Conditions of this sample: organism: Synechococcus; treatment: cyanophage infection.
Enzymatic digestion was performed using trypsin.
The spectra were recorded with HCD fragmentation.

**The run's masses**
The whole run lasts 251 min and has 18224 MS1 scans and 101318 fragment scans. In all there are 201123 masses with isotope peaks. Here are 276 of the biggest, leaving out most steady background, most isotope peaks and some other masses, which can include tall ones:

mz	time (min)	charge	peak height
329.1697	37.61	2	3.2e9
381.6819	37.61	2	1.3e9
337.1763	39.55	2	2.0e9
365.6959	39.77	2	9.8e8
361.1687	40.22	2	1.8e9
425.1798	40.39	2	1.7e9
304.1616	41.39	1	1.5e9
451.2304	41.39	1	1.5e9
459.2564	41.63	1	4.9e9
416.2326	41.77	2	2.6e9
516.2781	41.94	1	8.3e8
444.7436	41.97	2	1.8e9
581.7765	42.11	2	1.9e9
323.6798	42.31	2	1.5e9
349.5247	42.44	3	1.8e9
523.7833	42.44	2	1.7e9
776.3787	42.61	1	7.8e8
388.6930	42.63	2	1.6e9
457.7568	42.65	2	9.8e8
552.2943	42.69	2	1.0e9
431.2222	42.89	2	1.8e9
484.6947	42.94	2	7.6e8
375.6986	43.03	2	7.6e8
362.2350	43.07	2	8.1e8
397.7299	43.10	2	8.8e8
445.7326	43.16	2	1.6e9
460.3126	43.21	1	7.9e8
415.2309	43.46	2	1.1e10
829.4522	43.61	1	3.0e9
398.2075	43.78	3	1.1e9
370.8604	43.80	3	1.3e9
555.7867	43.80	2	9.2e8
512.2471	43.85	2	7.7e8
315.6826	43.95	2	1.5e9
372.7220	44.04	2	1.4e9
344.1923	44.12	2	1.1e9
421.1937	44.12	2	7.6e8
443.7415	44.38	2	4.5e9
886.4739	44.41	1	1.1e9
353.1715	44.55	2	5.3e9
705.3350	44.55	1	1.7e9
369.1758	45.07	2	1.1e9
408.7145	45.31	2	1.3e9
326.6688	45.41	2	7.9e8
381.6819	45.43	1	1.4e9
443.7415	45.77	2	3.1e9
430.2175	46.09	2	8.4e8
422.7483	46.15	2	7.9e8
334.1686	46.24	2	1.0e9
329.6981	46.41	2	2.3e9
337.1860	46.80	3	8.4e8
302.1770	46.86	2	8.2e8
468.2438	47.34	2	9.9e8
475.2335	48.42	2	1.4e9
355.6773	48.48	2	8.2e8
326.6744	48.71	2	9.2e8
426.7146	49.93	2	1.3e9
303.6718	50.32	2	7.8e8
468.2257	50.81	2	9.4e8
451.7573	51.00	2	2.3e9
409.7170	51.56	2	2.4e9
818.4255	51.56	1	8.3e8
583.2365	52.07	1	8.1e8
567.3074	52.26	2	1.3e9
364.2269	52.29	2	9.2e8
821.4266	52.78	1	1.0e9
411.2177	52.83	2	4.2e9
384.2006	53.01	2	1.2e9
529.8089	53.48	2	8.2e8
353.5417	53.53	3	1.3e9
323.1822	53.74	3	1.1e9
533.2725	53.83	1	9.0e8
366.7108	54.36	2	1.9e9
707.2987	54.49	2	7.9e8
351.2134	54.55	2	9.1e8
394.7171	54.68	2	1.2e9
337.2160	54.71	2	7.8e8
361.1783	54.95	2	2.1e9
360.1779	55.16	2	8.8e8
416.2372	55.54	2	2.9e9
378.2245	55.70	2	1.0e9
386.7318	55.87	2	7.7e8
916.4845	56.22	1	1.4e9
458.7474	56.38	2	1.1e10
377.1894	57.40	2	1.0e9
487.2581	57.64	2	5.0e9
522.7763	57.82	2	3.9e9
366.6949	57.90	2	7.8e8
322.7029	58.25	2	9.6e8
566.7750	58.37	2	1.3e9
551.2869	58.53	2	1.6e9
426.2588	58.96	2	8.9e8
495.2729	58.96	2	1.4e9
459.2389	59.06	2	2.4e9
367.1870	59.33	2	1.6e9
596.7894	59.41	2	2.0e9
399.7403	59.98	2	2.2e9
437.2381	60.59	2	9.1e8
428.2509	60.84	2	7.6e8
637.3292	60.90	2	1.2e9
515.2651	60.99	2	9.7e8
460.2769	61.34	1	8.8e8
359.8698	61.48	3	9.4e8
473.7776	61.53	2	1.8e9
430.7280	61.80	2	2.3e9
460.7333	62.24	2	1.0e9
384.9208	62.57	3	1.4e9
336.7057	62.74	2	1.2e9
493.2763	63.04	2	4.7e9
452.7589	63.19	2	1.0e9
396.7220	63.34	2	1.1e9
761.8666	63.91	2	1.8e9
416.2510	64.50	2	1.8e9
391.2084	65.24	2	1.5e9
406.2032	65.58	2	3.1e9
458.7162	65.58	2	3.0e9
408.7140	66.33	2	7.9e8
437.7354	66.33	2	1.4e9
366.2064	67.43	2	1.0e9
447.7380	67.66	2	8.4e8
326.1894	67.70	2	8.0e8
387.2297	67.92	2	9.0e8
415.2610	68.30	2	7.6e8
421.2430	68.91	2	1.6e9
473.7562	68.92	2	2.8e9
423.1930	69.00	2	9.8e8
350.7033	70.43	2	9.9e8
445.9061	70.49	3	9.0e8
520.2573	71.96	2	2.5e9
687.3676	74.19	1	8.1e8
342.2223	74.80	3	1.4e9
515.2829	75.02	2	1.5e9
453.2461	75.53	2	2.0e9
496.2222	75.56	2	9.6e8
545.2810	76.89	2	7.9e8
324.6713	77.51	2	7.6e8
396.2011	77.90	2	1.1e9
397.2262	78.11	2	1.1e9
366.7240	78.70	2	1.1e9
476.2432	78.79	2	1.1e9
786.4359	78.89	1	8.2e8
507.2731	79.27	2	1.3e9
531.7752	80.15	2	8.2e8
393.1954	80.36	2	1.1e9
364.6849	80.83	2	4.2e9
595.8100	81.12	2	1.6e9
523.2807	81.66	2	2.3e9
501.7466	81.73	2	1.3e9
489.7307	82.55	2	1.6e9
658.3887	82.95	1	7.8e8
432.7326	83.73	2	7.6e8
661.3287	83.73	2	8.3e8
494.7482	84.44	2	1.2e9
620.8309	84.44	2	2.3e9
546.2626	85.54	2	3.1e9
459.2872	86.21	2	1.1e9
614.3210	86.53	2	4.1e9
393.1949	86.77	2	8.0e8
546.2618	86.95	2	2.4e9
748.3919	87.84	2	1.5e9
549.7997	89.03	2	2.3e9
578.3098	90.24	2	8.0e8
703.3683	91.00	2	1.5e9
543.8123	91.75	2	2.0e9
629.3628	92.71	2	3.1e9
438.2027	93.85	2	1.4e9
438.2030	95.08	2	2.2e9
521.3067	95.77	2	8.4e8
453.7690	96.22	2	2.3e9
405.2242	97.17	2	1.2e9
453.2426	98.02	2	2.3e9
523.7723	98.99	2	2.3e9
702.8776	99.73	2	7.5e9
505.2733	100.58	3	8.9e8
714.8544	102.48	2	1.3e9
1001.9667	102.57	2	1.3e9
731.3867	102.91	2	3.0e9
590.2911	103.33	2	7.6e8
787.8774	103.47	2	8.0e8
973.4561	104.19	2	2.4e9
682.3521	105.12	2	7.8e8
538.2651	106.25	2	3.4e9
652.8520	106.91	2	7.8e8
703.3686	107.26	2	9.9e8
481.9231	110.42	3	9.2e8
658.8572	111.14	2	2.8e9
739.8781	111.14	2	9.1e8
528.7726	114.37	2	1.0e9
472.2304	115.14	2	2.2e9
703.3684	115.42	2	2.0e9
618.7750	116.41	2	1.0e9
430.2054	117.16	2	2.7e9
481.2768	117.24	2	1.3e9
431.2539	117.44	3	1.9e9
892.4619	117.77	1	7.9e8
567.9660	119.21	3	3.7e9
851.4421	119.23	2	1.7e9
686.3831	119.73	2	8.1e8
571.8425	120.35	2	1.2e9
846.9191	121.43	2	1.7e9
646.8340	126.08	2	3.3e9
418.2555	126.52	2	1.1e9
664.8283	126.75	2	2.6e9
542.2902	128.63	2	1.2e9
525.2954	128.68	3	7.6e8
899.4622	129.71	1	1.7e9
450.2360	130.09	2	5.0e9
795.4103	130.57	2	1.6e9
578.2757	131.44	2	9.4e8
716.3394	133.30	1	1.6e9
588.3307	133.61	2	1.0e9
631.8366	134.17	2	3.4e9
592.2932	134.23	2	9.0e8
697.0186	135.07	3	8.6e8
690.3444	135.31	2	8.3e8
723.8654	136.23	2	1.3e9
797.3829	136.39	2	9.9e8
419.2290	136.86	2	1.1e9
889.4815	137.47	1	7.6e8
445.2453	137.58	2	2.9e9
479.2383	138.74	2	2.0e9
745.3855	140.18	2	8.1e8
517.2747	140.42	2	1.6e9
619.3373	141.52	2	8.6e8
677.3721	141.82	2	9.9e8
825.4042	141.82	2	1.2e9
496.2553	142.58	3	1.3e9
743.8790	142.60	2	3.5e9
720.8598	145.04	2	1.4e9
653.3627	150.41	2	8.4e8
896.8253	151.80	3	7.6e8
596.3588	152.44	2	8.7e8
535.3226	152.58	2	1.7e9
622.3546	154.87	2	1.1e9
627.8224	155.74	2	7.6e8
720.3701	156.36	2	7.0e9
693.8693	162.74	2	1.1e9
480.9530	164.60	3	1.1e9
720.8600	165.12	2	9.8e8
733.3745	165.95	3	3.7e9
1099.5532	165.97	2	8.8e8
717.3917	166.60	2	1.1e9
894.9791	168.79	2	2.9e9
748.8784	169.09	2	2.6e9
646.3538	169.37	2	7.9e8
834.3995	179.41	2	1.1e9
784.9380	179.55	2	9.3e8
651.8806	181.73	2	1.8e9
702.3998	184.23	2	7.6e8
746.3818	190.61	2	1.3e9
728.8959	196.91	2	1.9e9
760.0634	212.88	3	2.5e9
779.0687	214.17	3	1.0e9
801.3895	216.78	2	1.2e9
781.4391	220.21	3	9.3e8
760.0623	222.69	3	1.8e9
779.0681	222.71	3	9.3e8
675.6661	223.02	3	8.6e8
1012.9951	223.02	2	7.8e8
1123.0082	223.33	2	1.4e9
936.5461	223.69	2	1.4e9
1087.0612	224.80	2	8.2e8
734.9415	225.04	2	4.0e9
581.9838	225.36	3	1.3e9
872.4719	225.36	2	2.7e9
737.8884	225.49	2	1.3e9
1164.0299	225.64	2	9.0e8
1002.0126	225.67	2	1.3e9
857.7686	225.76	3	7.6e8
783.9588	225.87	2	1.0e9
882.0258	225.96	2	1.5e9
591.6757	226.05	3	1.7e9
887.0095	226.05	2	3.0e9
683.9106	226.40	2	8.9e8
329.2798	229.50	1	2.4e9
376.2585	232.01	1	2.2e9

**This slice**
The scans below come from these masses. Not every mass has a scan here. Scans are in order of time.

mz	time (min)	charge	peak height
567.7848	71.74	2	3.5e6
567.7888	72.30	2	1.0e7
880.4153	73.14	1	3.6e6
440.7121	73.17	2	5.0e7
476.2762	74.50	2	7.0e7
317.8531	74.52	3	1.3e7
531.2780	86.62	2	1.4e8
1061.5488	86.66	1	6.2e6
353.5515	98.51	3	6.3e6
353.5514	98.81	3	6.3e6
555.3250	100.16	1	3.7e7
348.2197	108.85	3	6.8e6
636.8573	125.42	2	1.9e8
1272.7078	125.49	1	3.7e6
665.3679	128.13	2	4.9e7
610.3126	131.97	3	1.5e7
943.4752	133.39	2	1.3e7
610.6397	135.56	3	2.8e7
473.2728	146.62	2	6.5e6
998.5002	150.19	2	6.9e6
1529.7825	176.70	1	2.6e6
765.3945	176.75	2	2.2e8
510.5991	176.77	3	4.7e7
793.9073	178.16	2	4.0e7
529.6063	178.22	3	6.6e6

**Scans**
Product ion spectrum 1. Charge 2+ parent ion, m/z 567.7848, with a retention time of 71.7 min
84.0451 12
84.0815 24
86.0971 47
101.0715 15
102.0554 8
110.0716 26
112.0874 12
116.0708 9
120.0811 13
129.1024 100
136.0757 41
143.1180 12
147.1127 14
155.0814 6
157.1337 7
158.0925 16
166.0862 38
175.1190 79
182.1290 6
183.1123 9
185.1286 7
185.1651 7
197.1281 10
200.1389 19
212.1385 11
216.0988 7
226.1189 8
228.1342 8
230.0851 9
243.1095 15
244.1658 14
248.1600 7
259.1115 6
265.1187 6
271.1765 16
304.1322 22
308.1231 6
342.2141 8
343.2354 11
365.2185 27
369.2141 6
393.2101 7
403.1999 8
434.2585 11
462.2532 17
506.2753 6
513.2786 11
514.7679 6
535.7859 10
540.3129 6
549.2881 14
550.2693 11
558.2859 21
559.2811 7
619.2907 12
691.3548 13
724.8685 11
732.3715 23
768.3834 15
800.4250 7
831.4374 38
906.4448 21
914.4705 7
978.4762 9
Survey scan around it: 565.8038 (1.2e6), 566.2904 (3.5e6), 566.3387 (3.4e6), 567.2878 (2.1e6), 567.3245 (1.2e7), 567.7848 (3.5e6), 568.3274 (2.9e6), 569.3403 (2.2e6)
Interpretation: [Carbamidomethyl]-VM[Oxidation]VIC[Carbamidomethyl]TNPK - 85%; else other - 15%
Assigned peaks: {"84.0815": "Imm-K-NH3", "86.0971": "Imm-L/I", "129.1024": "a1", "147.1127": "y1", "244.1658": "y2", "304.1322": "b2", "403.1999": "b3", "535.7859": "parent-CH4SO^2", "619.2907": "y5", "732.3715": "y6", "831.4374": "y7", "914.4705": "y8-CH4SO", "978.4762": "y8"}

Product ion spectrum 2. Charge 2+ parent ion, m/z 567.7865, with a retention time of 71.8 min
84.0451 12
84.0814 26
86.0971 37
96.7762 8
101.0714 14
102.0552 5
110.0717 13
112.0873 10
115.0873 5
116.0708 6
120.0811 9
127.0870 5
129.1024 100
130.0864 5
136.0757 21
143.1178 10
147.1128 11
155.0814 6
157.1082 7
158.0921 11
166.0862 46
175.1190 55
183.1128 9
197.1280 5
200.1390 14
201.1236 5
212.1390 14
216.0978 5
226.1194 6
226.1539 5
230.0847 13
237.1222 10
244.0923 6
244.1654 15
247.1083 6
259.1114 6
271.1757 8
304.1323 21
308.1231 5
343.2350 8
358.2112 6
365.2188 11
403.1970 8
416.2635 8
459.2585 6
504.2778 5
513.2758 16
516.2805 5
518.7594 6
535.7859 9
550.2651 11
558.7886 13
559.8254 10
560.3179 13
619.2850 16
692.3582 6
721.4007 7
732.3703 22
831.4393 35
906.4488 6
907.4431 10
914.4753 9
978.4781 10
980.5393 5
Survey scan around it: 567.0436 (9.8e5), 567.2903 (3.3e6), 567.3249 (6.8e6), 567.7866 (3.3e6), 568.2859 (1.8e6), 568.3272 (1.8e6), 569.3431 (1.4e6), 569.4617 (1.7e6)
The same precursor as scan 1 and at about the same time. Recurring here: that scan's b2, b3, y1, y2, y5, y6, y7 and y8.
Interpretation: [Carbamidomethyl]-VM[Oxidation]VIC[Carbamidomethyl]TNPK - 85%; else other - 15%
Assigned peaks: {"84.0814": "Imm-K-NH3", "86.0971": "Imm-L/I", "129.1024": "a1", "130.0864": "y1-NH3", "147.1128": "y1", "226.1539": "y2-H2O", "244.1654": "y2", "304.1323": "b2", "358.2112": "y3", "403.1970": "b3", "459.2585": "y4", "516.2805": "b4", "535.7859": "parent-CH4SO^2", "558.7886": "parent-H2O^2", "619.2850": "y5", "732.3703": "y6", "831.4393": "y7", "914.4753": "y8-CH4SO", "978.4781": "y8"}

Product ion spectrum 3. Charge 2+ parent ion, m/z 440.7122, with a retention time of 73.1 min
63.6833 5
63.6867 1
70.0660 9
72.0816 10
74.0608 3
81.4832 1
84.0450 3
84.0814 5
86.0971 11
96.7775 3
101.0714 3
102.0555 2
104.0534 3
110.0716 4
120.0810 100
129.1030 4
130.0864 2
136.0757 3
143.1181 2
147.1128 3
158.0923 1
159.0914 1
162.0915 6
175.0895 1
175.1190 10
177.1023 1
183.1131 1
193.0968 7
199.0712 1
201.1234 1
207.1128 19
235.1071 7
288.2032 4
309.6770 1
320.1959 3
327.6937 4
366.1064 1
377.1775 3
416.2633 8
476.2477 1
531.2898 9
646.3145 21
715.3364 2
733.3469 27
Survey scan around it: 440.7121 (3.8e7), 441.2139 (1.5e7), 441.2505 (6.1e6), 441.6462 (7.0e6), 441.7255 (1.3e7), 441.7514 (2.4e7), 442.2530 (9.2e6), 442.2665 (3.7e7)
Interpretation: FSDDQLR - 99%
Assigned peaks: {"84.0450": "Imm-Q-NH3", "86.0971": "Imm-L/I", "101.0714": "Imm-Q", "120.0810": "Imm-F", "158.0923": "y1-NH3", "175.1190": "y1", "207.1128": "a2", "235.1071": "b2", "288.2032": "y2", "416.2633": "y3", "531.2898": "y4", "646.3145": "y5", "715.3364": "y6-H2O", "733.3469": "y6"}

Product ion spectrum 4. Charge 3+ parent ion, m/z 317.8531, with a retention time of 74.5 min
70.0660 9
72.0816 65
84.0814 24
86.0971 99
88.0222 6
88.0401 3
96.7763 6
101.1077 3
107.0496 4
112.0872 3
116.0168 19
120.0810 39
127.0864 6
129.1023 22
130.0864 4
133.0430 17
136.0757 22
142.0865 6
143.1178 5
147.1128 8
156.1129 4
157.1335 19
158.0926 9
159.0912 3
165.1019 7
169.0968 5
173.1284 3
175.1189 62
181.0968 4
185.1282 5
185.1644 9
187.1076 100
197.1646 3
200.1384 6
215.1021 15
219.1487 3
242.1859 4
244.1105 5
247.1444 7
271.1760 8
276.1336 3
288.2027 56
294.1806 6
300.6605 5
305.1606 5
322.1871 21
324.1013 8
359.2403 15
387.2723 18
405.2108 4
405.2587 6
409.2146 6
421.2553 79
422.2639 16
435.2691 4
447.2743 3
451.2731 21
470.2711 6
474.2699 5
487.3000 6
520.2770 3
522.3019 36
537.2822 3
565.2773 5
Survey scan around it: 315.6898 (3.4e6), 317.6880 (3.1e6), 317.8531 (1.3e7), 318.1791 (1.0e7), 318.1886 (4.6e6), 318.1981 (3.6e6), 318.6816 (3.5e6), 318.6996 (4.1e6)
Interpretation: KIYC[Carbamidomethyl]VLR - 95%
Assigned peaks: {"72.0816": "Imm-V", "84.0814": "Imm-K-NH3", "86.0971": "Imm-L/I", "101.1077": "a1", "112.0872": "Imm-R-NH3", "133.0430": "Imm-C(cam)", "136.0757": "Imm-Y", "158.0926": "y1-NH3", "175.1189": "y1", "242.1859": "b2", "271.1760": "y2-NH3", "288.2027": "y2", "387.2723": "y3", "537.2822": "a4", "565.2773": "b4"}

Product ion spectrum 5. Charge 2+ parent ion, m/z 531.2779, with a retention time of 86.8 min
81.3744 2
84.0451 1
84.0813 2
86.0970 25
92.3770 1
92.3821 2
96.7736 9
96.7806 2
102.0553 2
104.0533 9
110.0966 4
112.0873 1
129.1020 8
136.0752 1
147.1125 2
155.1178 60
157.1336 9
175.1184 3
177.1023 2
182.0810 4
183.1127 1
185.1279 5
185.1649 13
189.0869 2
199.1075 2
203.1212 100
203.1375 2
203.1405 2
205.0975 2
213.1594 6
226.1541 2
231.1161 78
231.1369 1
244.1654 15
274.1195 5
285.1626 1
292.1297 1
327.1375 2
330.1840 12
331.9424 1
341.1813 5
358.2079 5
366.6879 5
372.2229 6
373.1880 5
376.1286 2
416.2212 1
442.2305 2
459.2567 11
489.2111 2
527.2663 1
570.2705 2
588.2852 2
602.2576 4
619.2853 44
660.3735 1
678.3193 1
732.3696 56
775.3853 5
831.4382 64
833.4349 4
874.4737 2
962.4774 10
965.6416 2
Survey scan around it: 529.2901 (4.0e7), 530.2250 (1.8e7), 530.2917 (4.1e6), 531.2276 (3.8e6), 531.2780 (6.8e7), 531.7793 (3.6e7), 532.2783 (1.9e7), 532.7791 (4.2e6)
Compared with scan 1, this peptide measures about 73.01 Da lighter. Shared peaks include scan 1's y1, y2, y5, y6 and y7. Shifted by that mass: that scan's b2 to 231.1161, b3 to 330.1840.
Interpretation: VMVIC[Carbamidomethyl]TNPK - 99%
Assigned peaks: {"84.0813": "Imm-K-NH3", "86.0970": "Imm-L/I", "104.0533": "Imm-M", "129.1020": "y1-H2O", "147.1125": "y1", "185.1649": "int(VI-CO)", "203.1212": "a2", "213.1594": "int(VI)", "226.1541": "y2-H2O", "231.1161": "b2", "244.1654": "y2", "274.1195": "int(IC[Carbamidomethyl])", "330.1840": "b3", "341.1813": "y3-NH3", "358.2079": "y3", "366.6879": "y6^2", "373.1880": "int(VIC[Carbamidomethyl])", "376.1286": "int(C[Carbamidomethyl]TN)", "416.2212": "y7^2", "442.2305": "y4-NH3", "459.2567": "y4", "489.2111": "int(IC[Carbamidomethyl]TN)", "602.2576": "y5-NH3", "619.2853": "y5", "732.3696": "y6", "831.4382": "y7", "962.4774": "y8"}

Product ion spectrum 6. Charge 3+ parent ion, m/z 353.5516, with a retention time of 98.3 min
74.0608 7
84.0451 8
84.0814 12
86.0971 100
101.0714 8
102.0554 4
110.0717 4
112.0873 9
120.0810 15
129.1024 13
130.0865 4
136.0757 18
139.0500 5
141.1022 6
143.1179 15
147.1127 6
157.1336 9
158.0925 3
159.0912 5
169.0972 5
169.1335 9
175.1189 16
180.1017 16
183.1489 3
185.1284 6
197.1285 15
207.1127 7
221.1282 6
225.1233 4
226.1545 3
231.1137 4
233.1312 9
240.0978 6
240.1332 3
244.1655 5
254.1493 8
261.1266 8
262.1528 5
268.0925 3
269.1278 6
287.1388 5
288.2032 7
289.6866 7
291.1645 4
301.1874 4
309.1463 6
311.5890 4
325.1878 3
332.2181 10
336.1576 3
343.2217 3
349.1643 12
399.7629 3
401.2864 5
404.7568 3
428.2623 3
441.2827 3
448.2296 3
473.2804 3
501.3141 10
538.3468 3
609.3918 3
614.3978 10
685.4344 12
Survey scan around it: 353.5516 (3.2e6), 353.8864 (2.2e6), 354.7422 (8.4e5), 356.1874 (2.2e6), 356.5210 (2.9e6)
Interpretation: LM[Oxidation]LALTRPK - 99%
Assigned peaks: {"74.0608": "y1^2", "84.0814": "Imm-K-NH3", "86.0971": "Imm-L/I", "112.0873": "Imm-R-NH3", "129.1024": "y1-H2O", "130.0865": "y1-NH3", "147.1127": "y1", "197.1285": "b2-CH4SO", "226.1545": "y2-H2O", "233.1312": "a2", "244.1655": "y2", "261.1266": "b2", "332.2181": "parent-CH4SO^3", "343.2217": "y6^2", "399.7629": "y7^2", "441.2827": "y8-CH4SO^2", "473.2804": "y8^2", "501.3141": "y4", "614.3978": "y5", "685.4344": "y6"}

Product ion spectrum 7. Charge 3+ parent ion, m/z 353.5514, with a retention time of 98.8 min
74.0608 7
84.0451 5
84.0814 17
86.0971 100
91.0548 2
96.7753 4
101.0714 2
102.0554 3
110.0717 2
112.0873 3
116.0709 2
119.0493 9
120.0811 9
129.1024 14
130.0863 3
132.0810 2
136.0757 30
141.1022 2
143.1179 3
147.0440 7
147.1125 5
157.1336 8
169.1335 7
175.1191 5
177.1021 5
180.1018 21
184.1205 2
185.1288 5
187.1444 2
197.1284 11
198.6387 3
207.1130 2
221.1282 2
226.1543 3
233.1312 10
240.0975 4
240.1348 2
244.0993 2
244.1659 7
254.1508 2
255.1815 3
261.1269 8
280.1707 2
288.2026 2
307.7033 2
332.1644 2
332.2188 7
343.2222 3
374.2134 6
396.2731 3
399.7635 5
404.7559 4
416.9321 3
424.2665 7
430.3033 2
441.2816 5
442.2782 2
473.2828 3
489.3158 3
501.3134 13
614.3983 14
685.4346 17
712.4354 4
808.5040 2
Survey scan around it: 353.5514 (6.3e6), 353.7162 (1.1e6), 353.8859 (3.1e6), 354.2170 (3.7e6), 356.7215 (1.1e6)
The same precursor as scan 6. Shared peaks include that scan's y1^2, y2, y4, y5, y6, y6^2, y7^2 and y8^2.
Interpretation: LM[Oxidation]LALTRPK - 99%
Assigned peaks: {"74.0608": "y1^2", "84.0814": "Imm-K-NH3", "86.0971": "Imm-L/I", "112.0873": "Imm-R-NH3", "129.1024": "y1-H2O", "130.0863": "y1-NH3", "147.1125": "y1", "157.1336": "int(LA-CO)", "185.1288": "int(LA)", "197.1284": "b2-CH4SO", "226.1543": "y2-H2O", "233.1312": "a2", "244.1659": "y2", "261.1269": "b2", "307.7033": "y5^2", "332.1644": "int(M[Oxidation]LA)", "332.2188": "parent-CH4SO^3", "343.2222": "y6^2", "374.2134": "b3", "399.7635": "y7^2", "441.2816": "y8-CH4SO^2", "442.2782": "int(ALTR)", "473.2828": "y8^2", "501.3134": "y4", "614.3983": "y5", "685.4346": "y6"}

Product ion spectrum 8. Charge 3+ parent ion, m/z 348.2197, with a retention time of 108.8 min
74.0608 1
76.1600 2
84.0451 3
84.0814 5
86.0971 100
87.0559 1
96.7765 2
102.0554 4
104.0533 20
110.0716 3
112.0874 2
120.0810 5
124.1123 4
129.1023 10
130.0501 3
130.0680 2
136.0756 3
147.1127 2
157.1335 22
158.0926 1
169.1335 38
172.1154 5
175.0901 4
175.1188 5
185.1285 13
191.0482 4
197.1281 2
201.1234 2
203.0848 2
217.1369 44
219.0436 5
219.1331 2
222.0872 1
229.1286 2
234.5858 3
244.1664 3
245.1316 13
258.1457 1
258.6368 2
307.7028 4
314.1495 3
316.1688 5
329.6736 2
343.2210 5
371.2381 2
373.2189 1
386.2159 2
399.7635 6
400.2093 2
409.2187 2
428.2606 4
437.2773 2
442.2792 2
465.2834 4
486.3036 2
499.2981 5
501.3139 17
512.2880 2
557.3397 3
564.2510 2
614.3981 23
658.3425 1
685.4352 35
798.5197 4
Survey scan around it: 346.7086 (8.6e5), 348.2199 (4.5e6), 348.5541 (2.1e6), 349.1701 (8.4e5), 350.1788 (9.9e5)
Against scan 7, the neutral mass is about 16.00 Da lighter. Shared peaks include that scan's y1^2, y2, y4, y5, y5^2, y6, y6^2 and y7^2. Moved by the same mass, divided by the ion's charge: that scan's b2 to 245.1316, y8^2 to 465.2834.
Interpretation: LMLALTRPK - 99%
Assigned peaks: {"74.0608": "y1^2", "84.0814": "Imm-K-NH3", "86.0971": "Imm-L/I", "104.0533": "Imm-M", "112.0874": "Imm-R-NH3", "129.1023": "y1-H2O", "147.1127": "y1", "157.1335": "int(LA-CO)", "185.1285": "int(LA)", "217.1369": "a2", "244.1664": "y2", "245.1316": "b2", "307.7028": "y5^2", "316.1688": "int(MLA)", "343.2210": "y6^2", "371.2381": "int(LTR)", "399.7635": "y7^2", "442.2792": "int(ALTR)", "465.2834": "y8^2", "501.3139": "y4", "614.3981": "y5", "685.4352": "y6", "798.5197": "y7"}

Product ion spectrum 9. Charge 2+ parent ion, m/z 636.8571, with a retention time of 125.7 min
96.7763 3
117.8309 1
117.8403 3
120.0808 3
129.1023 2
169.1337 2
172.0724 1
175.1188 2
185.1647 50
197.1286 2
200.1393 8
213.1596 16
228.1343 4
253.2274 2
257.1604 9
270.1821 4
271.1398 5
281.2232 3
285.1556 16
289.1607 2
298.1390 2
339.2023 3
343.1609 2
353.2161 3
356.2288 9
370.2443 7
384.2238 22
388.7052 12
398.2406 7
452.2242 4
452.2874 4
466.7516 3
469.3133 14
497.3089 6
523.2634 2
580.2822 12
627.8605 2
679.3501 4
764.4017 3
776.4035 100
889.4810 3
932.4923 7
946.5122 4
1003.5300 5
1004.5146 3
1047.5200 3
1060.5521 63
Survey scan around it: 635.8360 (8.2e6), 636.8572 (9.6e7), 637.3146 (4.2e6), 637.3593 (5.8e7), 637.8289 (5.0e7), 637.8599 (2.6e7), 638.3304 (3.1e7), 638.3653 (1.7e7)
Interpretation: VIGGGLPVGAYGGR - 99%
Assigned peaks: {"169.1337": "int(PV-CO)", "172.0724": "int(GGG)", "175.1188": "y1", "185.1647": "a2", "197.1286": "int(PV)", "213.1596": "b2", "228.1343": "int(IGG)", "270.1821": "b3", "285.1556": "int(IGGG)", "289.1607": "y3", "356.2288": "a5", "384.2238": "b5", "388.7052": "y8^2", "452.2242": "y4", "469.3133": "a6", "497.3089": "b6", "523.2634": "y5", "580.2822": "y6", "679.3501": "y7", "776.4035": "y8", "889.4810": "y9", "946.5122": "y10", "1003.5300": "y11", "1060.5521": "y12"}

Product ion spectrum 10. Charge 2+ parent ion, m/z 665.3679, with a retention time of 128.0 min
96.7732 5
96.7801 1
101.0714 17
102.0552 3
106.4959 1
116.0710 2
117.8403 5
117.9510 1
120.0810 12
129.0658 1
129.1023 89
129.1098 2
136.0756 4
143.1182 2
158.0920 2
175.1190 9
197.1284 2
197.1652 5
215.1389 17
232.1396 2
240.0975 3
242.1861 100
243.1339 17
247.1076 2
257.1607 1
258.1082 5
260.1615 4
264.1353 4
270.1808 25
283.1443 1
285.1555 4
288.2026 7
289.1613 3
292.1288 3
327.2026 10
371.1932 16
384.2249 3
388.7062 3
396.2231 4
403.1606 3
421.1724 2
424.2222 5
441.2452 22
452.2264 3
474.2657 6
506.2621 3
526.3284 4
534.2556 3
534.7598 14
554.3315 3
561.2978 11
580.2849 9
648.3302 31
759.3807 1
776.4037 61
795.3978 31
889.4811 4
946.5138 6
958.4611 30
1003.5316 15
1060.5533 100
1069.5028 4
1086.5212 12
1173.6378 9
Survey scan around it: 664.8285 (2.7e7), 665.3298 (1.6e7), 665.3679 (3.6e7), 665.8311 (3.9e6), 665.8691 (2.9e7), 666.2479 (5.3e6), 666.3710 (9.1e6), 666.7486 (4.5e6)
Compared with scan 9, the neutral mass is about 57.02 Da heavier. Recurring here: that scan's y4, y6, y8, y8^2, y9, y10, y11 and y12. Moved by the same mass: scan 9's b2 to 270.1808, b3 to 327.2026, b5 to 441.2452, b6 to 554.3315.
Interpretation: [Carbamidomethyl]-VIGGGLPVGAYGGR - 85%; else other - 15%
Assigned peaks: {"101.0714": "int(GA-CO)", "129.0658": "int(GA)", "129.1023": "a1", "136.0756": "Imm-Y", "158.0920": "y1-NH3", "175.1190": "y1", "197.1284": "int(PV)", "232.1396": "y2", "242.1861": "a2", "270.1808": "b2", "285.1555": "int(IGGG)", "289.1613": "y3", "292.1288": "int(GAY)", "327.2026": "b3", "384.2249": "b4", "388.7062": "y8^2", "441.2452": "b5", "452.2264": "y4", "554.3315": "b6", "580.2849": "y6", "759.3807": "y8-NH3", "776.4037": "y8", "889.4811": "y9", "946.5138": "y10", "1003.5316": "y11", "1060.5533": "y12", "1173.6378": "y13"}

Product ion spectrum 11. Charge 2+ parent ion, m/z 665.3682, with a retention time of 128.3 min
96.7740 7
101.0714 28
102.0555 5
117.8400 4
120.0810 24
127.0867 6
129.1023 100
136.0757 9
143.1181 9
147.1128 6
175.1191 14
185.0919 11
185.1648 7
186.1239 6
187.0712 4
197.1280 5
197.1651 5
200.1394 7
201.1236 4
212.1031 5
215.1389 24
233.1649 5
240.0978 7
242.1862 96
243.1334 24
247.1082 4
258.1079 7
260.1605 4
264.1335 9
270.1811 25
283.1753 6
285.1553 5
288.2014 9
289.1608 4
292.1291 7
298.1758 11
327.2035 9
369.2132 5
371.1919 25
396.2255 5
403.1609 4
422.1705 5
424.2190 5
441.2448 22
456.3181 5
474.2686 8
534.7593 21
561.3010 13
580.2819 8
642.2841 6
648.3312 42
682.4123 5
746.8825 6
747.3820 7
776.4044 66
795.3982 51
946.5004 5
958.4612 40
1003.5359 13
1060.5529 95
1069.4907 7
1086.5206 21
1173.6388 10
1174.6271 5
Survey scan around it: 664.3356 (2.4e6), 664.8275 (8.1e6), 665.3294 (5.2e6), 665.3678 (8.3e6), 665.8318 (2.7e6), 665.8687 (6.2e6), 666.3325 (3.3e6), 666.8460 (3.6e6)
The same precursor as scan 10 and at about the same time. The peaks in common include scan 10's y1, y3, y6, y8, y10, y11, y12 and y13.
Interpretation: [Carbamidomethyl]-VIGGGLPVGAYGGR - 80%; else other - 20%
Assigned peaks: {"129.1023": "a1", "136.0757": "Imm-Y", "175.1191": "y1", "197.1280": "int(PV)", "242.1862": "a2", "270.1811": "b2", "285.1553": "int(IGGG)", "289.1608": "y3", "292.1291": "int(GAY)", "327.2035": "b3", "441.2448": "b5", "580.2819": "y6", "776.4044": "y8", "946.5004": "y10", "1003.5359": "y11", "1060.5529": "y12", "1173.6388": "y13"}

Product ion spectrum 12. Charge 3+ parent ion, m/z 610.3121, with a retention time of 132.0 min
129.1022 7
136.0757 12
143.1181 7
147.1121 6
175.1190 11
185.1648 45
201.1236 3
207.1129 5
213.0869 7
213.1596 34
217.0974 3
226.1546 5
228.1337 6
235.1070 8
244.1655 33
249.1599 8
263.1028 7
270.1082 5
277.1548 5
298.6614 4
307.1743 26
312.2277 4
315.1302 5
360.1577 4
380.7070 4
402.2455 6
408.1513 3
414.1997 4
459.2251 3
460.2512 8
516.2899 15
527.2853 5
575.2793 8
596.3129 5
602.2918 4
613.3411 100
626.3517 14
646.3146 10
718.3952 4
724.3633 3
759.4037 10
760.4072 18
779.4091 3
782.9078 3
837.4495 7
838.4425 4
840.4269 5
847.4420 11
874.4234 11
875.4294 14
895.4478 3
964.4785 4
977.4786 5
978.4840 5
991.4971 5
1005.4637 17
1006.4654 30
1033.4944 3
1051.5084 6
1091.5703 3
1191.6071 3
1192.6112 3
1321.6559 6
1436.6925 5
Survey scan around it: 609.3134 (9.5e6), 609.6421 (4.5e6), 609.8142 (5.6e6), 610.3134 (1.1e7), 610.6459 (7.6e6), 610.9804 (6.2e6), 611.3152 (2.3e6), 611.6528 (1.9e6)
Interpretation: VLVQGEPDGSSFPNGGIR - 99%
Assigned peaks: {"175.1190": "y1", "185.1648": "a2", "207.1129": "int(SF-CO)", "213.0869": "int(PD)", "213.1596": "b2", "217.0974": "int(SF-H2O)", "228.1337": "int(VQ)", "235.1070": "int(SF)", "270.1082": "int(PDG)", "298.6614": "y6-NH3^2", "307.1743": "y6^2", "312.2277": "b3", "315.1302": "int(QGE)", "380.7070": "y7^2", "402.2455": "y4", "414.1997": "int(VQGE)", "459.2251": "y9-NH3^2", "516.2899": "y5", "596.3129": "y6-NH3", "602.2918": "y12^2", "613.3411": "y6", "626.3517": "b6", "760.4072": "y7", "847.4420": "y8", "895.4478": "b9", "964.4785": "b10-H2O", "991.4971": "y10", "1051.5084": "b11-H2O"}

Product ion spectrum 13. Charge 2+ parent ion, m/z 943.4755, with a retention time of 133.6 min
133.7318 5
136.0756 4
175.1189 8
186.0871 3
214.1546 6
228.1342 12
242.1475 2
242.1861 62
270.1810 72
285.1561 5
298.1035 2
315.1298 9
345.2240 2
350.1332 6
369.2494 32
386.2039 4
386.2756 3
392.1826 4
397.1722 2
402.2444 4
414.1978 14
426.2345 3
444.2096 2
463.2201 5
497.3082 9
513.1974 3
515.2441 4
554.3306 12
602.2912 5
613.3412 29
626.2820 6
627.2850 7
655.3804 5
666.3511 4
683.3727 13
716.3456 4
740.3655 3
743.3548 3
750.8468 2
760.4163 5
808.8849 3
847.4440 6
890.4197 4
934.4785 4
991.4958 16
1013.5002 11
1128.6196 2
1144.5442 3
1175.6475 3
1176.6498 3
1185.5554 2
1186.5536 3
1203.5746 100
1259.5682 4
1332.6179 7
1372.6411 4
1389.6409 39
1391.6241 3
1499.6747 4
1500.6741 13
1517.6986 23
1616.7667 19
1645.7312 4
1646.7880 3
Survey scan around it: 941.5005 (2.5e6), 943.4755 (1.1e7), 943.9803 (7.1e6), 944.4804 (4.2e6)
Against scan 12, the neutral mass is about 57.02 Da heavier. Shared peaks include scan 12's y1, y4, y6, y7, y8, y10 and y12^2. Shifted by that mass: that scan's b2 to 270.1810, b3 to 369.2494, b6 to 683.3727.
Interpretation: [Carbamidomethyl]-VLVQGEPDGSSFPNGGIR - 65%; else other - 35%
Assigned peaks: {"175.1189": "y1", "186.0871": "int(QG)", "228.1342": "int(VQ)", "242.1861": "a2", "270.1810": "b2", "285.1561": "int(VQG)", "315.1298": "int(QGE)", "345.2240": "y3", "369.2494": "b3", "402.2444": "y4", "414.1978": "int(VQGE)", "497.3082": "b4", "554.3306": "b5", "602.2912": "y12^2", "613.3412": "y6", "655.3804": "a6", "666.3511": "b6-NH3", "683.3727": "b6", "750.8468": "y15-NH3^2", "760.4163": "y7", "808.8849": "y16^2", "847.4440": "y8", "934.4785": "y9", "991.4958": "y10", "1185.5554": "y12-H2O", "1186.5536": "y12-NH3", "1203.5746": "y12", "1332.6179": "y13", "1389.6409": "y14", "1499.6747": "y15-H2O", "1500.6741": "y15-NH3", "1517.6986": "y15", "1616.7667": "y16"}

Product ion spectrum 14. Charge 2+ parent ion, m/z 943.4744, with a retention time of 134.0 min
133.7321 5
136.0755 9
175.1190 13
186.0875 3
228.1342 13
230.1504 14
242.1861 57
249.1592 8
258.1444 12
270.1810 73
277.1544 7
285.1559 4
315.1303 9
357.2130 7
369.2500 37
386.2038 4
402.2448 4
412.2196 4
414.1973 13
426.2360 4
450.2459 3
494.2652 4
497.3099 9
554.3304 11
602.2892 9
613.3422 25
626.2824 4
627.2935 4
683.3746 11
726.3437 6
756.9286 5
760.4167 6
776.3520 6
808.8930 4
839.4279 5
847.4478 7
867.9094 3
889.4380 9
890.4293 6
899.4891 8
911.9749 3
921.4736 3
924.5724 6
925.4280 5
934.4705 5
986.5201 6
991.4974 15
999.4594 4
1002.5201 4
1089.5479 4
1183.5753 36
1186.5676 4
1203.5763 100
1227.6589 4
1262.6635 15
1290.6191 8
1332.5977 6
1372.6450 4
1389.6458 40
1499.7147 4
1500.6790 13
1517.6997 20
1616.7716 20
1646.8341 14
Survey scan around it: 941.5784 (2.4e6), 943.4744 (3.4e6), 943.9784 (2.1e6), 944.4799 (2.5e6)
Compared with scan 12, the neutral mass is about 57.02 Da heavier. Shared peaks include scan 12's y1, y4, y6, y7, y8, y10 and y12^2. Moved by the same mass: that scan's b2 to 270.1810, b3 to 369.2500, b6 to 683.3746.
Interpretation: [Carbamidomethyl]-VLVQGEPDGSSFPNGGIR - 70%; else other - 30%
Assigned peaks: {"175.1190": "y1", "186.0875": "int(QG)", "228.1342": "int(VQ)", "242.1861": "a2", "270.1810": "b2", "285.1559": "int(VQG)", "315.1303": "int(QGE)", "369.2500": "b3", "402.2448": "y4", "414.1973": "int(VQGE)", "497.3099": "b4", "554.3304": "b5", "602.2892": "y12^2", "613.3422": "y6", "683.3746": "b6", "760.4167": "y7", "808.8930": "y16^2", "847.4478": "y8", "934.4705": "y9", "991.4974": "y10", "1186.5676": "y12-NH3", "1203.5763": "y12", "1389.6458": "y14", "1500.6790": "y15-NH3", "1517.6997": "y15", "1616.7716": "y16"}

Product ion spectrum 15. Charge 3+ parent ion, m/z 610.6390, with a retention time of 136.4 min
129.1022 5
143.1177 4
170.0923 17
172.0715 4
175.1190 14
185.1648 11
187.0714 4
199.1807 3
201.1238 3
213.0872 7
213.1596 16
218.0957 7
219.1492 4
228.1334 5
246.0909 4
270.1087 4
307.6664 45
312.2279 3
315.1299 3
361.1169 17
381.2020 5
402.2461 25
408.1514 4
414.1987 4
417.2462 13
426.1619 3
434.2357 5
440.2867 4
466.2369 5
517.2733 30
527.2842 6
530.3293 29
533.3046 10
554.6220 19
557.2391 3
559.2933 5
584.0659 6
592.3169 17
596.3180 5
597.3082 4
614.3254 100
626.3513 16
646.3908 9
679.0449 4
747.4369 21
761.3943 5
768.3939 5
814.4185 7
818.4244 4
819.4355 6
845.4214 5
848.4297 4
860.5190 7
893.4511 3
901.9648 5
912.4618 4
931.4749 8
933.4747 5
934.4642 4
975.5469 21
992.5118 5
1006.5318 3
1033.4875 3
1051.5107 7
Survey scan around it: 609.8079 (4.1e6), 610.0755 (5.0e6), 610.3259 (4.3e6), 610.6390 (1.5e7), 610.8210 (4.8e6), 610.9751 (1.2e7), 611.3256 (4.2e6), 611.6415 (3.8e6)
Relative to scan 12, this peptide measures about 0.98 Da heavier. The peaks in common include scan 12's b2, b3, b6, y1 and y4. Moved by the same mass, divided by the ion's charge: scan 12's y5 to 517.2733, y6 to 614.3254, y6^2 to 307.6664, y7 to 761.3943, y7^2 to 381.2020.
Interpretation: VLVQGEPDGSSFPN[Deamidated]GGIR - 99%
Assigned peaks: {"175.1190": "y1", "185.1648": "a2", "187.0714": "int(GE)", "213.0872": "int(PD)", "213.1596": "b2", "228.1334": "int(VQ)", "270.1087": "int(PDG)", "307.6664": "y6^2", "312.2279": "b3", "315.1299": "int(QGE)", "381.2020": "y7^2", "402.2461": "y4", "414.1987": "int(VQGE)", "440.2867": "b4", "517.2733": "y5", "614.3254": "y6", "626.3513": "b6", "761.3943": "y7", "848.4297": "y8", "1051.5107": "b11-H2O"}

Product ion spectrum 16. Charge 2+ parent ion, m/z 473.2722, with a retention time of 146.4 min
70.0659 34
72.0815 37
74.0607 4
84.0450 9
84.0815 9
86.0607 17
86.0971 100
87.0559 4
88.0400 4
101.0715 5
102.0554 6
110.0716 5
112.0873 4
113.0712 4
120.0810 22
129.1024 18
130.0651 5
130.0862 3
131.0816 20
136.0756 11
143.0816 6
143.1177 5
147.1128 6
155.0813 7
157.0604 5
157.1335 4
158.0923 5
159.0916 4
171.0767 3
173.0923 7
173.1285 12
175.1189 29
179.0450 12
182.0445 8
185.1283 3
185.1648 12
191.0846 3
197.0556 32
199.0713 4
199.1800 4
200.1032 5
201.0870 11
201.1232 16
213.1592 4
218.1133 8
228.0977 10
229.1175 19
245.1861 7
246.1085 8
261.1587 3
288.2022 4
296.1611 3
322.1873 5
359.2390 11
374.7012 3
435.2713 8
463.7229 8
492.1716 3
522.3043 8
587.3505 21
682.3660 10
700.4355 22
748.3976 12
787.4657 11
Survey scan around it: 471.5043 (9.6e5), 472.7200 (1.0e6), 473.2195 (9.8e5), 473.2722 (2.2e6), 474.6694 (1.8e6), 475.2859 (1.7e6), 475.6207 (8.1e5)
Interpretation: [Carbamidomethyl]-TSLLDAIR - 85%; else other - 15%
Assigned peaks: {"74.0607": "Imm-T", "86.0971": "Imm-L/I", "88.0400": "Imm-D", "112.0873": "Imm-R-NH3", "131.0816": "a1", "158.0923": "y1-NH3", "175.1189": "y1", "218.1133": "a2", "228.0977": "b2-H2O", "246.1085": "b2", "288.2022": "y2", "359.2390": "y3", "587.3505": "y5", "700.4355": "y6", "787.4657": "y7"}

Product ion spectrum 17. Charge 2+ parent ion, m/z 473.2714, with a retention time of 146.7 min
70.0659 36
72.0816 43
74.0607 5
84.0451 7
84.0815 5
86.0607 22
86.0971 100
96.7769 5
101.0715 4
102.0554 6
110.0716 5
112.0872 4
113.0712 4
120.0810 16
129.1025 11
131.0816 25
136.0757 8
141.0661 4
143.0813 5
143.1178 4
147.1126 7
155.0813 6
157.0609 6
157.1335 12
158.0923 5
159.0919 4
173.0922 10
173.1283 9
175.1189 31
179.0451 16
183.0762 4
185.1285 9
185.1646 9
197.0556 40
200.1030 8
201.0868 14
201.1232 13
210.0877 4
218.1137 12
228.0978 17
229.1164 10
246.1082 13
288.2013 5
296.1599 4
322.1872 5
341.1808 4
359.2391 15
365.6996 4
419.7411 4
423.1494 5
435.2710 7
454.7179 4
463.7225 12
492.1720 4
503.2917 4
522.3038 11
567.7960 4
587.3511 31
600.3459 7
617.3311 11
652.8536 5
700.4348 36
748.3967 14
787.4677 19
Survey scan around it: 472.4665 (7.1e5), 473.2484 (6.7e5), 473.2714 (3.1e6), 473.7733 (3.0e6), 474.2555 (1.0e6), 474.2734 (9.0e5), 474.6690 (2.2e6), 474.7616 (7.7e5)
The same precursor as scan 16 and at about the same time. Recurring here: that scan's b2, y1, y2, y3, y5, y6 and y7.
Interpretation: [Carbamidomethyl]-TSLLDAIR - 85%; else other - 15%
Assigned peaks: {"74.0607": "Imm-T", "86.0971": "Imm-L/I", "112.0872": "Imm-R-NH3", "131.0816": "a1", "158.0923": "y1-NH3", "175.1189": "y1", "218.1137": "a2", "228.0978": "b2-H2O", "246.1082": "b2", "288.2013": "y2", "341.1808": "b3-H2O", "359.2391": "y3", "587.3511": "y5", "700.4348": "y6", "787.4677": "y7"}

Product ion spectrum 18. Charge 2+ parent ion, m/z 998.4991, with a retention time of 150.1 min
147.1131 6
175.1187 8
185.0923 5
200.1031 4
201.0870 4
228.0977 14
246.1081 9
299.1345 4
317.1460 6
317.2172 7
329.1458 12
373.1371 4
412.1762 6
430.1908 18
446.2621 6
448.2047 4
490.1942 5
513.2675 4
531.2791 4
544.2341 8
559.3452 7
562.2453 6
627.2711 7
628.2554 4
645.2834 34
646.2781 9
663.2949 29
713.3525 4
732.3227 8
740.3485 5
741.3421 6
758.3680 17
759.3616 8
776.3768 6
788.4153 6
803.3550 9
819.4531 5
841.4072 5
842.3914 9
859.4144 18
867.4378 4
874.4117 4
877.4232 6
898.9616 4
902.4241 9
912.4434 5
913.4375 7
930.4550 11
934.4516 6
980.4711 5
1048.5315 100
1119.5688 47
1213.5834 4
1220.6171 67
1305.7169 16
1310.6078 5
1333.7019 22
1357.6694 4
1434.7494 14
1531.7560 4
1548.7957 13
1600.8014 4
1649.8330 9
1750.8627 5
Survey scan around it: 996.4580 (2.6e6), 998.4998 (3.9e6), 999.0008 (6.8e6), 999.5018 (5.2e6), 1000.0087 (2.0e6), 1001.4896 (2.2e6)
Interpretation: SSTTANTLTAPYNDLEAVK - 95%
Assigned peaks: {"147.1131": "y1", "201.0870": "int(EA)", "317.2172": "y3", "430.1908": "b5-H2O", "446.2621": "y4", "448.2047": "b5", "490.1942": "int(PYND)", "544.2341": "b6-H2O", "559.3452": "y5", "562.2453": "b6", "645.2834": "b7-H2O", "663.2949": "b7", "732.3227": "int(PYNDLE)", "758.3680": "b8-H2O", "776.3768": "b8", "788.4153": "y7", "859.4144": "b9-H2O", "877.4232": "b9", "930.4550": "b10-H2O", "934.4516": "y8-NH3", "1048.5315": "y9", "1119.5688": "y10", "1220.6171": "y11", "1333.7019": "y12", "1434.7494": "y13", "1531.7560": "y14-NH3", "1548.7957": "y14"}

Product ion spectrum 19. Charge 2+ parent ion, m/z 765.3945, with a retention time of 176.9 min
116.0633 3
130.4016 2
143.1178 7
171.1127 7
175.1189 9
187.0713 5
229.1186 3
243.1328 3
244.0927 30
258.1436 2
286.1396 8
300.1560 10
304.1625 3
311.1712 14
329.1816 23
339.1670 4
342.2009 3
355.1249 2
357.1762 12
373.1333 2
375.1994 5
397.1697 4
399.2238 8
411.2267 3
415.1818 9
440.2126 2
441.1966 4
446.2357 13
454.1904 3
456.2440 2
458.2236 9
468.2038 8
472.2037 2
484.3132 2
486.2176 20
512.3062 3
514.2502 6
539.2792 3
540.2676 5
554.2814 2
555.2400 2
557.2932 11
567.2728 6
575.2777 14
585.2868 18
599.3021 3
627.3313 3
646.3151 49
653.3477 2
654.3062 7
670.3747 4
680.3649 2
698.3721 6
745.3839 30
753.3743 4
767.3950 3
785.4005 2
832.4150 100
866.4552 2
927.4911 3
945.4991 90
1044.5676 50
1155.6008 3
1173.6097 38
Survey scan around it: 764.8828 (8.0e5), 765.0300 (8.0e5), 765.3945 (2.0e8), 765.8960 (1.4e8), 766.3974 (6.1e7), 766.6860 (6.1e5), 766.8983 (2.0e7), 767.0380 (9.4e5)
Interpretation: ADGLEVLSVAEAAER - 99%
Assigned peaks: {"143.1178": "int(GL-CO)", "171.1127": "int(GL)", "175.1189": "y1", "187.0713": "b2", "229.1186": "int(EV)", "243.1328": "int(LE)", "244.0927": "b3", "258.1436": "int(SVA)", "286.1396": "int(DGL)", "300.1560": "int(GLE)", "304.1625": "y2", "329.1816": "a4", "339.1670": "b4-H2O", "342.2009": "int(LEV)", "357.1762": "b4", "375.1994": "y3", "399.2238": "int(GLEV)", "415.1818": "int(DGLE)", "446.2357": "y4", "458.2236": "a5", "468.2038": "b5-H2O", "486.2176": "b5", "557.2932": "a6", "567.2728": "b6-H2O", "575.2777": "y5", "585.2868": "b6", "646.3151": "y6", "670.3747": "a7", "680.3649": "b7-H2O", "698.3721": "b7", "745.3839": "y7", "767.3950": "b8-H2O", "785.4005": "b8", "832.4150": "y8", "866.4552": "b9-H2O", "927.4911": "y9-H2O", "945.4991": "y9", "1044.5676": "y10", "1173.6097": "y11"}

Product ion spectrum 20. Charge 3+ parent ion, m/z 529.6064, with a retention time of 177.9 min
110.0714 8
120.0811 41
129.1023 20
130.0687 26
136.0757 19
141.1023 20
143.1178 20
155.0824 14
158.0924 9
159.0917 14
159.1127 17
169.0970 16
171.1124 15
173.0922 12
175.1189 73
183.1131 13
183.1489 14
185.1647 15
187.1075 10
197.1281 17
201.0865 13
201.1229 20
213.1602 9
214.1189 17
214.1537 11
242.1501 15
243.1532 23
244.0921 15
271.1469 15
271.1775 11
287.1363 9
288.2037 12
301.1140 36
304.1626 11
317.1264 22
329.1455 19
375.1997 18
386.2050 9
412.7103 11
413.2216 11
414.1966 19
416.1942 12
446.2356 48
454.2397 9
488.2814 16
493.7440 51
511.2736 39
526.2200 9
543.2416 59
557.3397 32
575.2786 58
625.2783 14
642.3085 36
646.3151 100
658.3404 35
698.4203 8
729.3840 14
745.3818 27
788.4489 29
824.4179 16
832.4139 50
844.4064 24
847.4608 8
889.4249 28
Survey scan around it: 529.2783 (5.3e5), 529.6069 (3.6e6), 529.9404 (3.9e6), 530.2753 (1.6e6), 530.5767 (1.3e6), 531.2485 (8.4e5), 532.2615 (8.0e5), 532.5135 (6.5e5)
Relative to scan 19, the neutral mass is about 57.02 Da heavier. Recurring here: that scan's y1, y2, y3, y4, y5, y6, y7 and y8. Shifted by that mass: scan 19's b2 to 244.0921, b3 to 301.1140, b4 to 414.1966, b5 to 543.2416, b6 to 642.3085.
Interpretation: [Carbamidomethyl]-ADGLEVLSVAEAAER - 70%; else other - 30%
Assigned peaks: {"143.1178": "int(GL-CO)", "158.0924": "y1-NH3", "159.1127": "int(SV-CO)", "169.0970": "int(SV-H2O)", "171.1124": "int(GL)", "173.0922": "int(AE-CO)", "175.1189": "y1", "183.1131": "int(LS-H2O)", "185.1647": "int(VL-CO)", "187.1075": "int(SV)", "201.0865": "int(AE)", "201.1229": "int(LS)", "213.1602": "int(VL)", "244.0921": "b2", "287.1363": "y2-NH3", "301.1140": "b3", "304.1626": "y2", "375.1997": "y3", "386.2050": "a4", "414.1966": "b4", "446.2356": "y4", "543.2416": "b5", "575.2786": "y5", "642.3085": "b6", "646.3151": "y6", "745.3818": "y7", "824.4179": "b8-H2O", "832.4139": "y8"}

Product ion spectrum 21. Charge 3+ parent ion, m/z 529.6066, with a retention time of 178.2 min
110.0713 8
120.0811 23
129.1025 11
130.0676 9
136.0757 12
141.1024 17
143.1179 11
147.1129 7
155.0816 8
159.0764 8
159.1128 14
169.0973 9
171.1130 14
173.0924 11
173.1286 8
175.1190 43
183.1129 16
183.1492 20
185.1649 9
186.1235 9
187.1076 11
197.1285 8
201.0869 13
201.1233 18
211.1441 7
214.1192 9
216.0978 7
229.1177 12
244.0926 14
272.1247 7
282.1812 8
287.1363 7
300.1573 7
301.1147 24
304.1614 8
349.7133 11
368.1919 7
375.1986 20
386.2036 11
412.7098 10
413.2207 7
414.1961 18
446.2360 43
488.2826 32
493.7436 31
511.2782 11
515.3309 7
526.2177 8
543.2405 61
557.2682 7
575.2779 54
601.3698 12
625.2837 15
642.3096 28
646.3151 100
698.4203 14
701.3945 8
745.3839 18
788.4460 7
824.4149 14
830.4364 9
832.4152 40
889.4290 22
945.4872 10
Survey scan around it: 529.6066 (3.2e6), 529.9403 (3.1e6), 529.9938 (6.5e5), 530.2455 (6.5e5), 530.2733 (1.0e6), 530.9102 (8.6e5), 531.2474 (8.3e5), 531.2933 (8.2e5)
Compared with scan 19, this peptide measures about 57.02 Da heavier. The peaks in common include that scan's y1, y2, y3, y4, y5, y6, y7 and y8. Shifted by that mass: scan 19's b2 to 244.0926, b3 to 301.1147, b4 to 414.1961, b5 to 543.2405, b6 to 642.3096.
Interpretation: [Carbamidomethyl]-ADGLEVLSVAEAAER - 65%; else AD[Carbamidomethyl]GLEVLSVAEAAER - 5%; else other - 30%
The doubt is over which residue is modified.
Assigned peaks (best match): {"143.1179": "int(GL-CO)", "159.1128": "int(SV-CO)", "169.0973": "int(SV-H2O)", "171.1130": "int(GL)", "173.0924": "int(AE-CO)", "173.1286": "int(LS-CO)", "175.1190": "y1", "183.1129": "int(LS-H2O)", "187.1076": "int(SV)", "201.0869": "int(AE)", "201.1233": "int(LS)", "216.0978": "a2", "229.1177": "int(EV)", "244.0926": "b2", "272.1247": "int(AEA)", "287.1363": "y2-NH3", "300.1573": "int(GLE)", "301.1147": "b3", "304.1614": "y2", "375.1986": "y3", "386.2036": "a4", "414.1961": "b4", "446.2360": "y4", "543.2405": "b5", "557.2682": "y5-H2O", "575.2779": "y5", "642.3096": "b6", "646.3151": "y6", "745.3839": "y7", "824.4149": "b8-H2O", "832.4152": "y8"}

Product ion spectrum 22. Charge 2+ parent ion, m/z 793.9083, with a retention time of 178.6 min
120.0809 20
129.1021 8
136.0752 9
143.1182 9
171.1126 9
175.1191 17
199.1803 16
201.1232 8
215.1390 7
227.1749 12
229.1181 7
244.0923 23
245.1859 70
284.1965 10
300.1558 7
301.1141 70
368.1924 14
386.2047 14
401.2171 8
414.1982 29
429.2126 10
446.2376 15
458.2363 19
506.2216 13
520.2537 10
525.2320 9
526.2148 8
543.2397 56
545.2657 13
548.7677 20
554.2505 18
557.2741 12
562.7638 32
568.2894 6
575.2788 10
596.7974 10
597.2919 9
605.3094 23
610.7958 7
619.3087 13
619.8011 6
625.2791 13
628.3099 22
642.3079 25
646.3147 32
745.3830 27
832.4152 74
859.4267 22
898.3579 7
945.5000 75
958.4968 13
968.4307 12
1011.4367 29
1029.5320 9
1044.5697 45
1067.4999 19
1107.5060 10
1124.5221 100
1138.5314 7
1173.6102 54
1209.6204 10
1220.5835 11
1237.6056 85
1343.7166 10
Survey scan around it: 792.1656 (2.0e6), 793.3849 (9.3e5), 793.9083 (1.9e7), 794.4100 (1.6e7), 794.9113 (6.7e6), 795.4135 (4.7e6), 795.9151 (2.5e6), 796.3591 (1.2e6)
Relative to scan 19, this peptide measures about 57.03 Da heavier. The peaks in common include scan 19's y4, y5, y6, y7, y8, y9, y10 and y11. Shifted by that mass: that scan's b2 to 244.0923, b3 to 301.1141, b4 to 414.1982, b5 to 543.2397, b6 to 642.3079.
Interpretation: [Carbamidomethyl]-ADGLEVLSVAEAAER - 60%; else AD[Carbamidomethyl]GLEVLSVAEAAER - 10%; else other - 30%
The doubt is over which residue is modified.
Assigned peaks (best match): {"143.1182": "int(GL-CO)", "171.1126": "int(GL)", "175.1191": "y1", "201.1232": "int(LS)", "229.1181": "int(EV)", "244.0923": "b2", "300.1558": "int(GLE)", "301.1141": "b3", "386.2047": "a4", "414.1982": "b4", "429.2126": "y4-NH3", "446.2376": "y4", "525.2320": "b5-H2O", "543.2397": "b5", "575.2788": "y5", "628.3099": "y6-H2O", "642.3079": "b6", "646.3147": "y6", "745.3830": "y7", "832.4152": "y8", "945.5000": "y9", "1044.5697": "y10", "1173.6102": "y11", "1343.7166": "y13"}

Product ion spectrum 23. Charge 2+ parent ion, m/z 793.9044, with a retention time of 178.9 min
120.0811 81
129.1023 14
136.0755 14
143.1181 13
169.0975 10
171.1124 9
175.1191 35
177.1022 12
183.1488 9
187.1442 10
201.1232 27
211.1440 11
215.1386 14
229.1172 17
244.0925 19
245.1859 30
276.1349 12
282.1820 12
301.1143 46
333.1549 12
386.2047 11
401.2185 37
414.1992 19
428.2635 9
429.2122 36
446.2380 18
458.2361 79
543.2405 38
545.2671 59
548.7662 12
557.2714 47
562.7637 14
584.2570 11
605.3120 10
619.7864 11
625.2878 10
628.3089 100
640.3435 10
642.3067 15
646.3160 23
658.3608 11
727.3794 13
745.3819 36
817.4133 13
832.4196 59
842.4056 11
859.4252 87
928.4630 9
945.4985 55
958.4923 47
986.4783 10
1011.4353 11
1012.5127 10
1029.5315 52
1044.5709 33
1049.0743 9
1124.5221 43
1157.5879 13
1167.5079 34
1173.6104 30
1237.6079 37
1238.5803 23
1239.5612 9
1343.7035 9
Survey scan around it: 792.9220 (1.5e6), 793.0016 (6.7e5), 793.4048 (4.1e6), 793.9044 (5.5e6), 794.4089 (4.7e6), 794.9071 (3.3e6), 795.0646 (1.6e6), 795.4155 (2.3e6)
Relative to scan 19, the neutral mass is about 57.02 Da heavier. Shared peaks include that scan's y1, y4, y6, y7, y8, y9, y10 and y11. Moved by the same mass: scan 19's b2 to 244.0925, b3 to 301.1143, b4 to 414.1992, b5 to 543.2405, b6 to 642.3067.
Interpretation: [Carbamidomethyl]-ADGLEVLSVAEAAER - 70%; else other - 30%
Assigned peaks: {"175.1191": "y1", "244.0925": "b2", "301.1143": "b3", "386.2047": "a4", "414.1992": "b4", "429.2122": "y4-NH3", "446.2380": "y4", "543.2405": "b5", "557.2714": "y5-H2O", "628.3089": "y6-H2O", "642.3067": "b6", "646.3160": "y6", "727.3794": "y7-H2O", "745.3819": "y7", "832.4196": "y8", "928.4630": "y9-NH3", "945.4985": "y9", "1044.5709": "y10", "1173.6104": "y11", "1343.7035": "y13"}

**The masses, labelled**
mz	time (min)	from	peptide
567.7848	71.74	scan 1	[Carbamidomethyl]-VM[Oxidation]VIC[Carbamidomethyl]TNPK
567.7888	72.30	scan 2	[Carbamidomethyl]-VM[Oxidation]VIC[Carbamidomethyl]TNPK
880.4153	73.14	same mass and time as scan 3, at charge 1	FSDDQLR
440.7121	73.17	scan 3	FSDDQLR
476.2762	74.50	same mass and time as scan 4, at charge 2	KIYC[Carbamidomethyl]VLR
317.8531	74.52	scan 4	KIYC[Carbamidomethyl]VLR
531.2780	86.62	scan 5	VMVIC[Carbamidomethyl]TNPK
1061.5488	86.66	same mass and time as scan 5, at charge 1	VMVIC[Carbamidomethyl]TNPK
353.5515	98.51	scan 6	LM[Oxidation]LALTRPK
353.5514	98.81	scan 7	LM[Oxidation]LALTRPK
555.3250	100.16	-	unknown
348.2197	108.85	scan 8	LMLALTRPK
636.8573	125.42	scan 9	VIGGGLPVGAYGGR
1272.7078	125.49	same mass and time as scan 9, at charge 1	VIGGGLPVGAYGGR
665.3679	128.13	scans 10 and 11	[Carbamidomethyl]-VIGGGLPVGAYGGR
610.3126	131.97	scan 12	VLVQGEPDGSSFPNGGIR
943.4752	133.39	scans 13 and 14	[Carbamidomethyl]-VLVQGEPDGSSFPNGGIR (uncertain)
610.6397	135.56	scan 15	VLVQGEPDGSSFPN[Deamidated]GGIR
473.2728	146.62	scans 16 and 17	[Carbamidomethyl]-TSLLDAIR
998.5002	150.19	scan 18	SSTTANTLTAPYNDLEAVK
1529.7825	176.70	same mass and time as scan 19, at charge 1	ADGLEVLSVAEAAER
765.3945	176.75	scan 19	ADGLEVLSVAEAAER
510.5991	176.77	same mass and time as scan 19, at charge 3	ADGLEVLSVAEAAER
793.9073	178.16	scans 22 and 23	[Carbamidomethyl]-ADGLEVLSVAEAAER (uncertain)
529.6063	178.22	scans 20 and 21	[Carbamidomethyl]-ADGLEVLSVAEAAER (uncertain)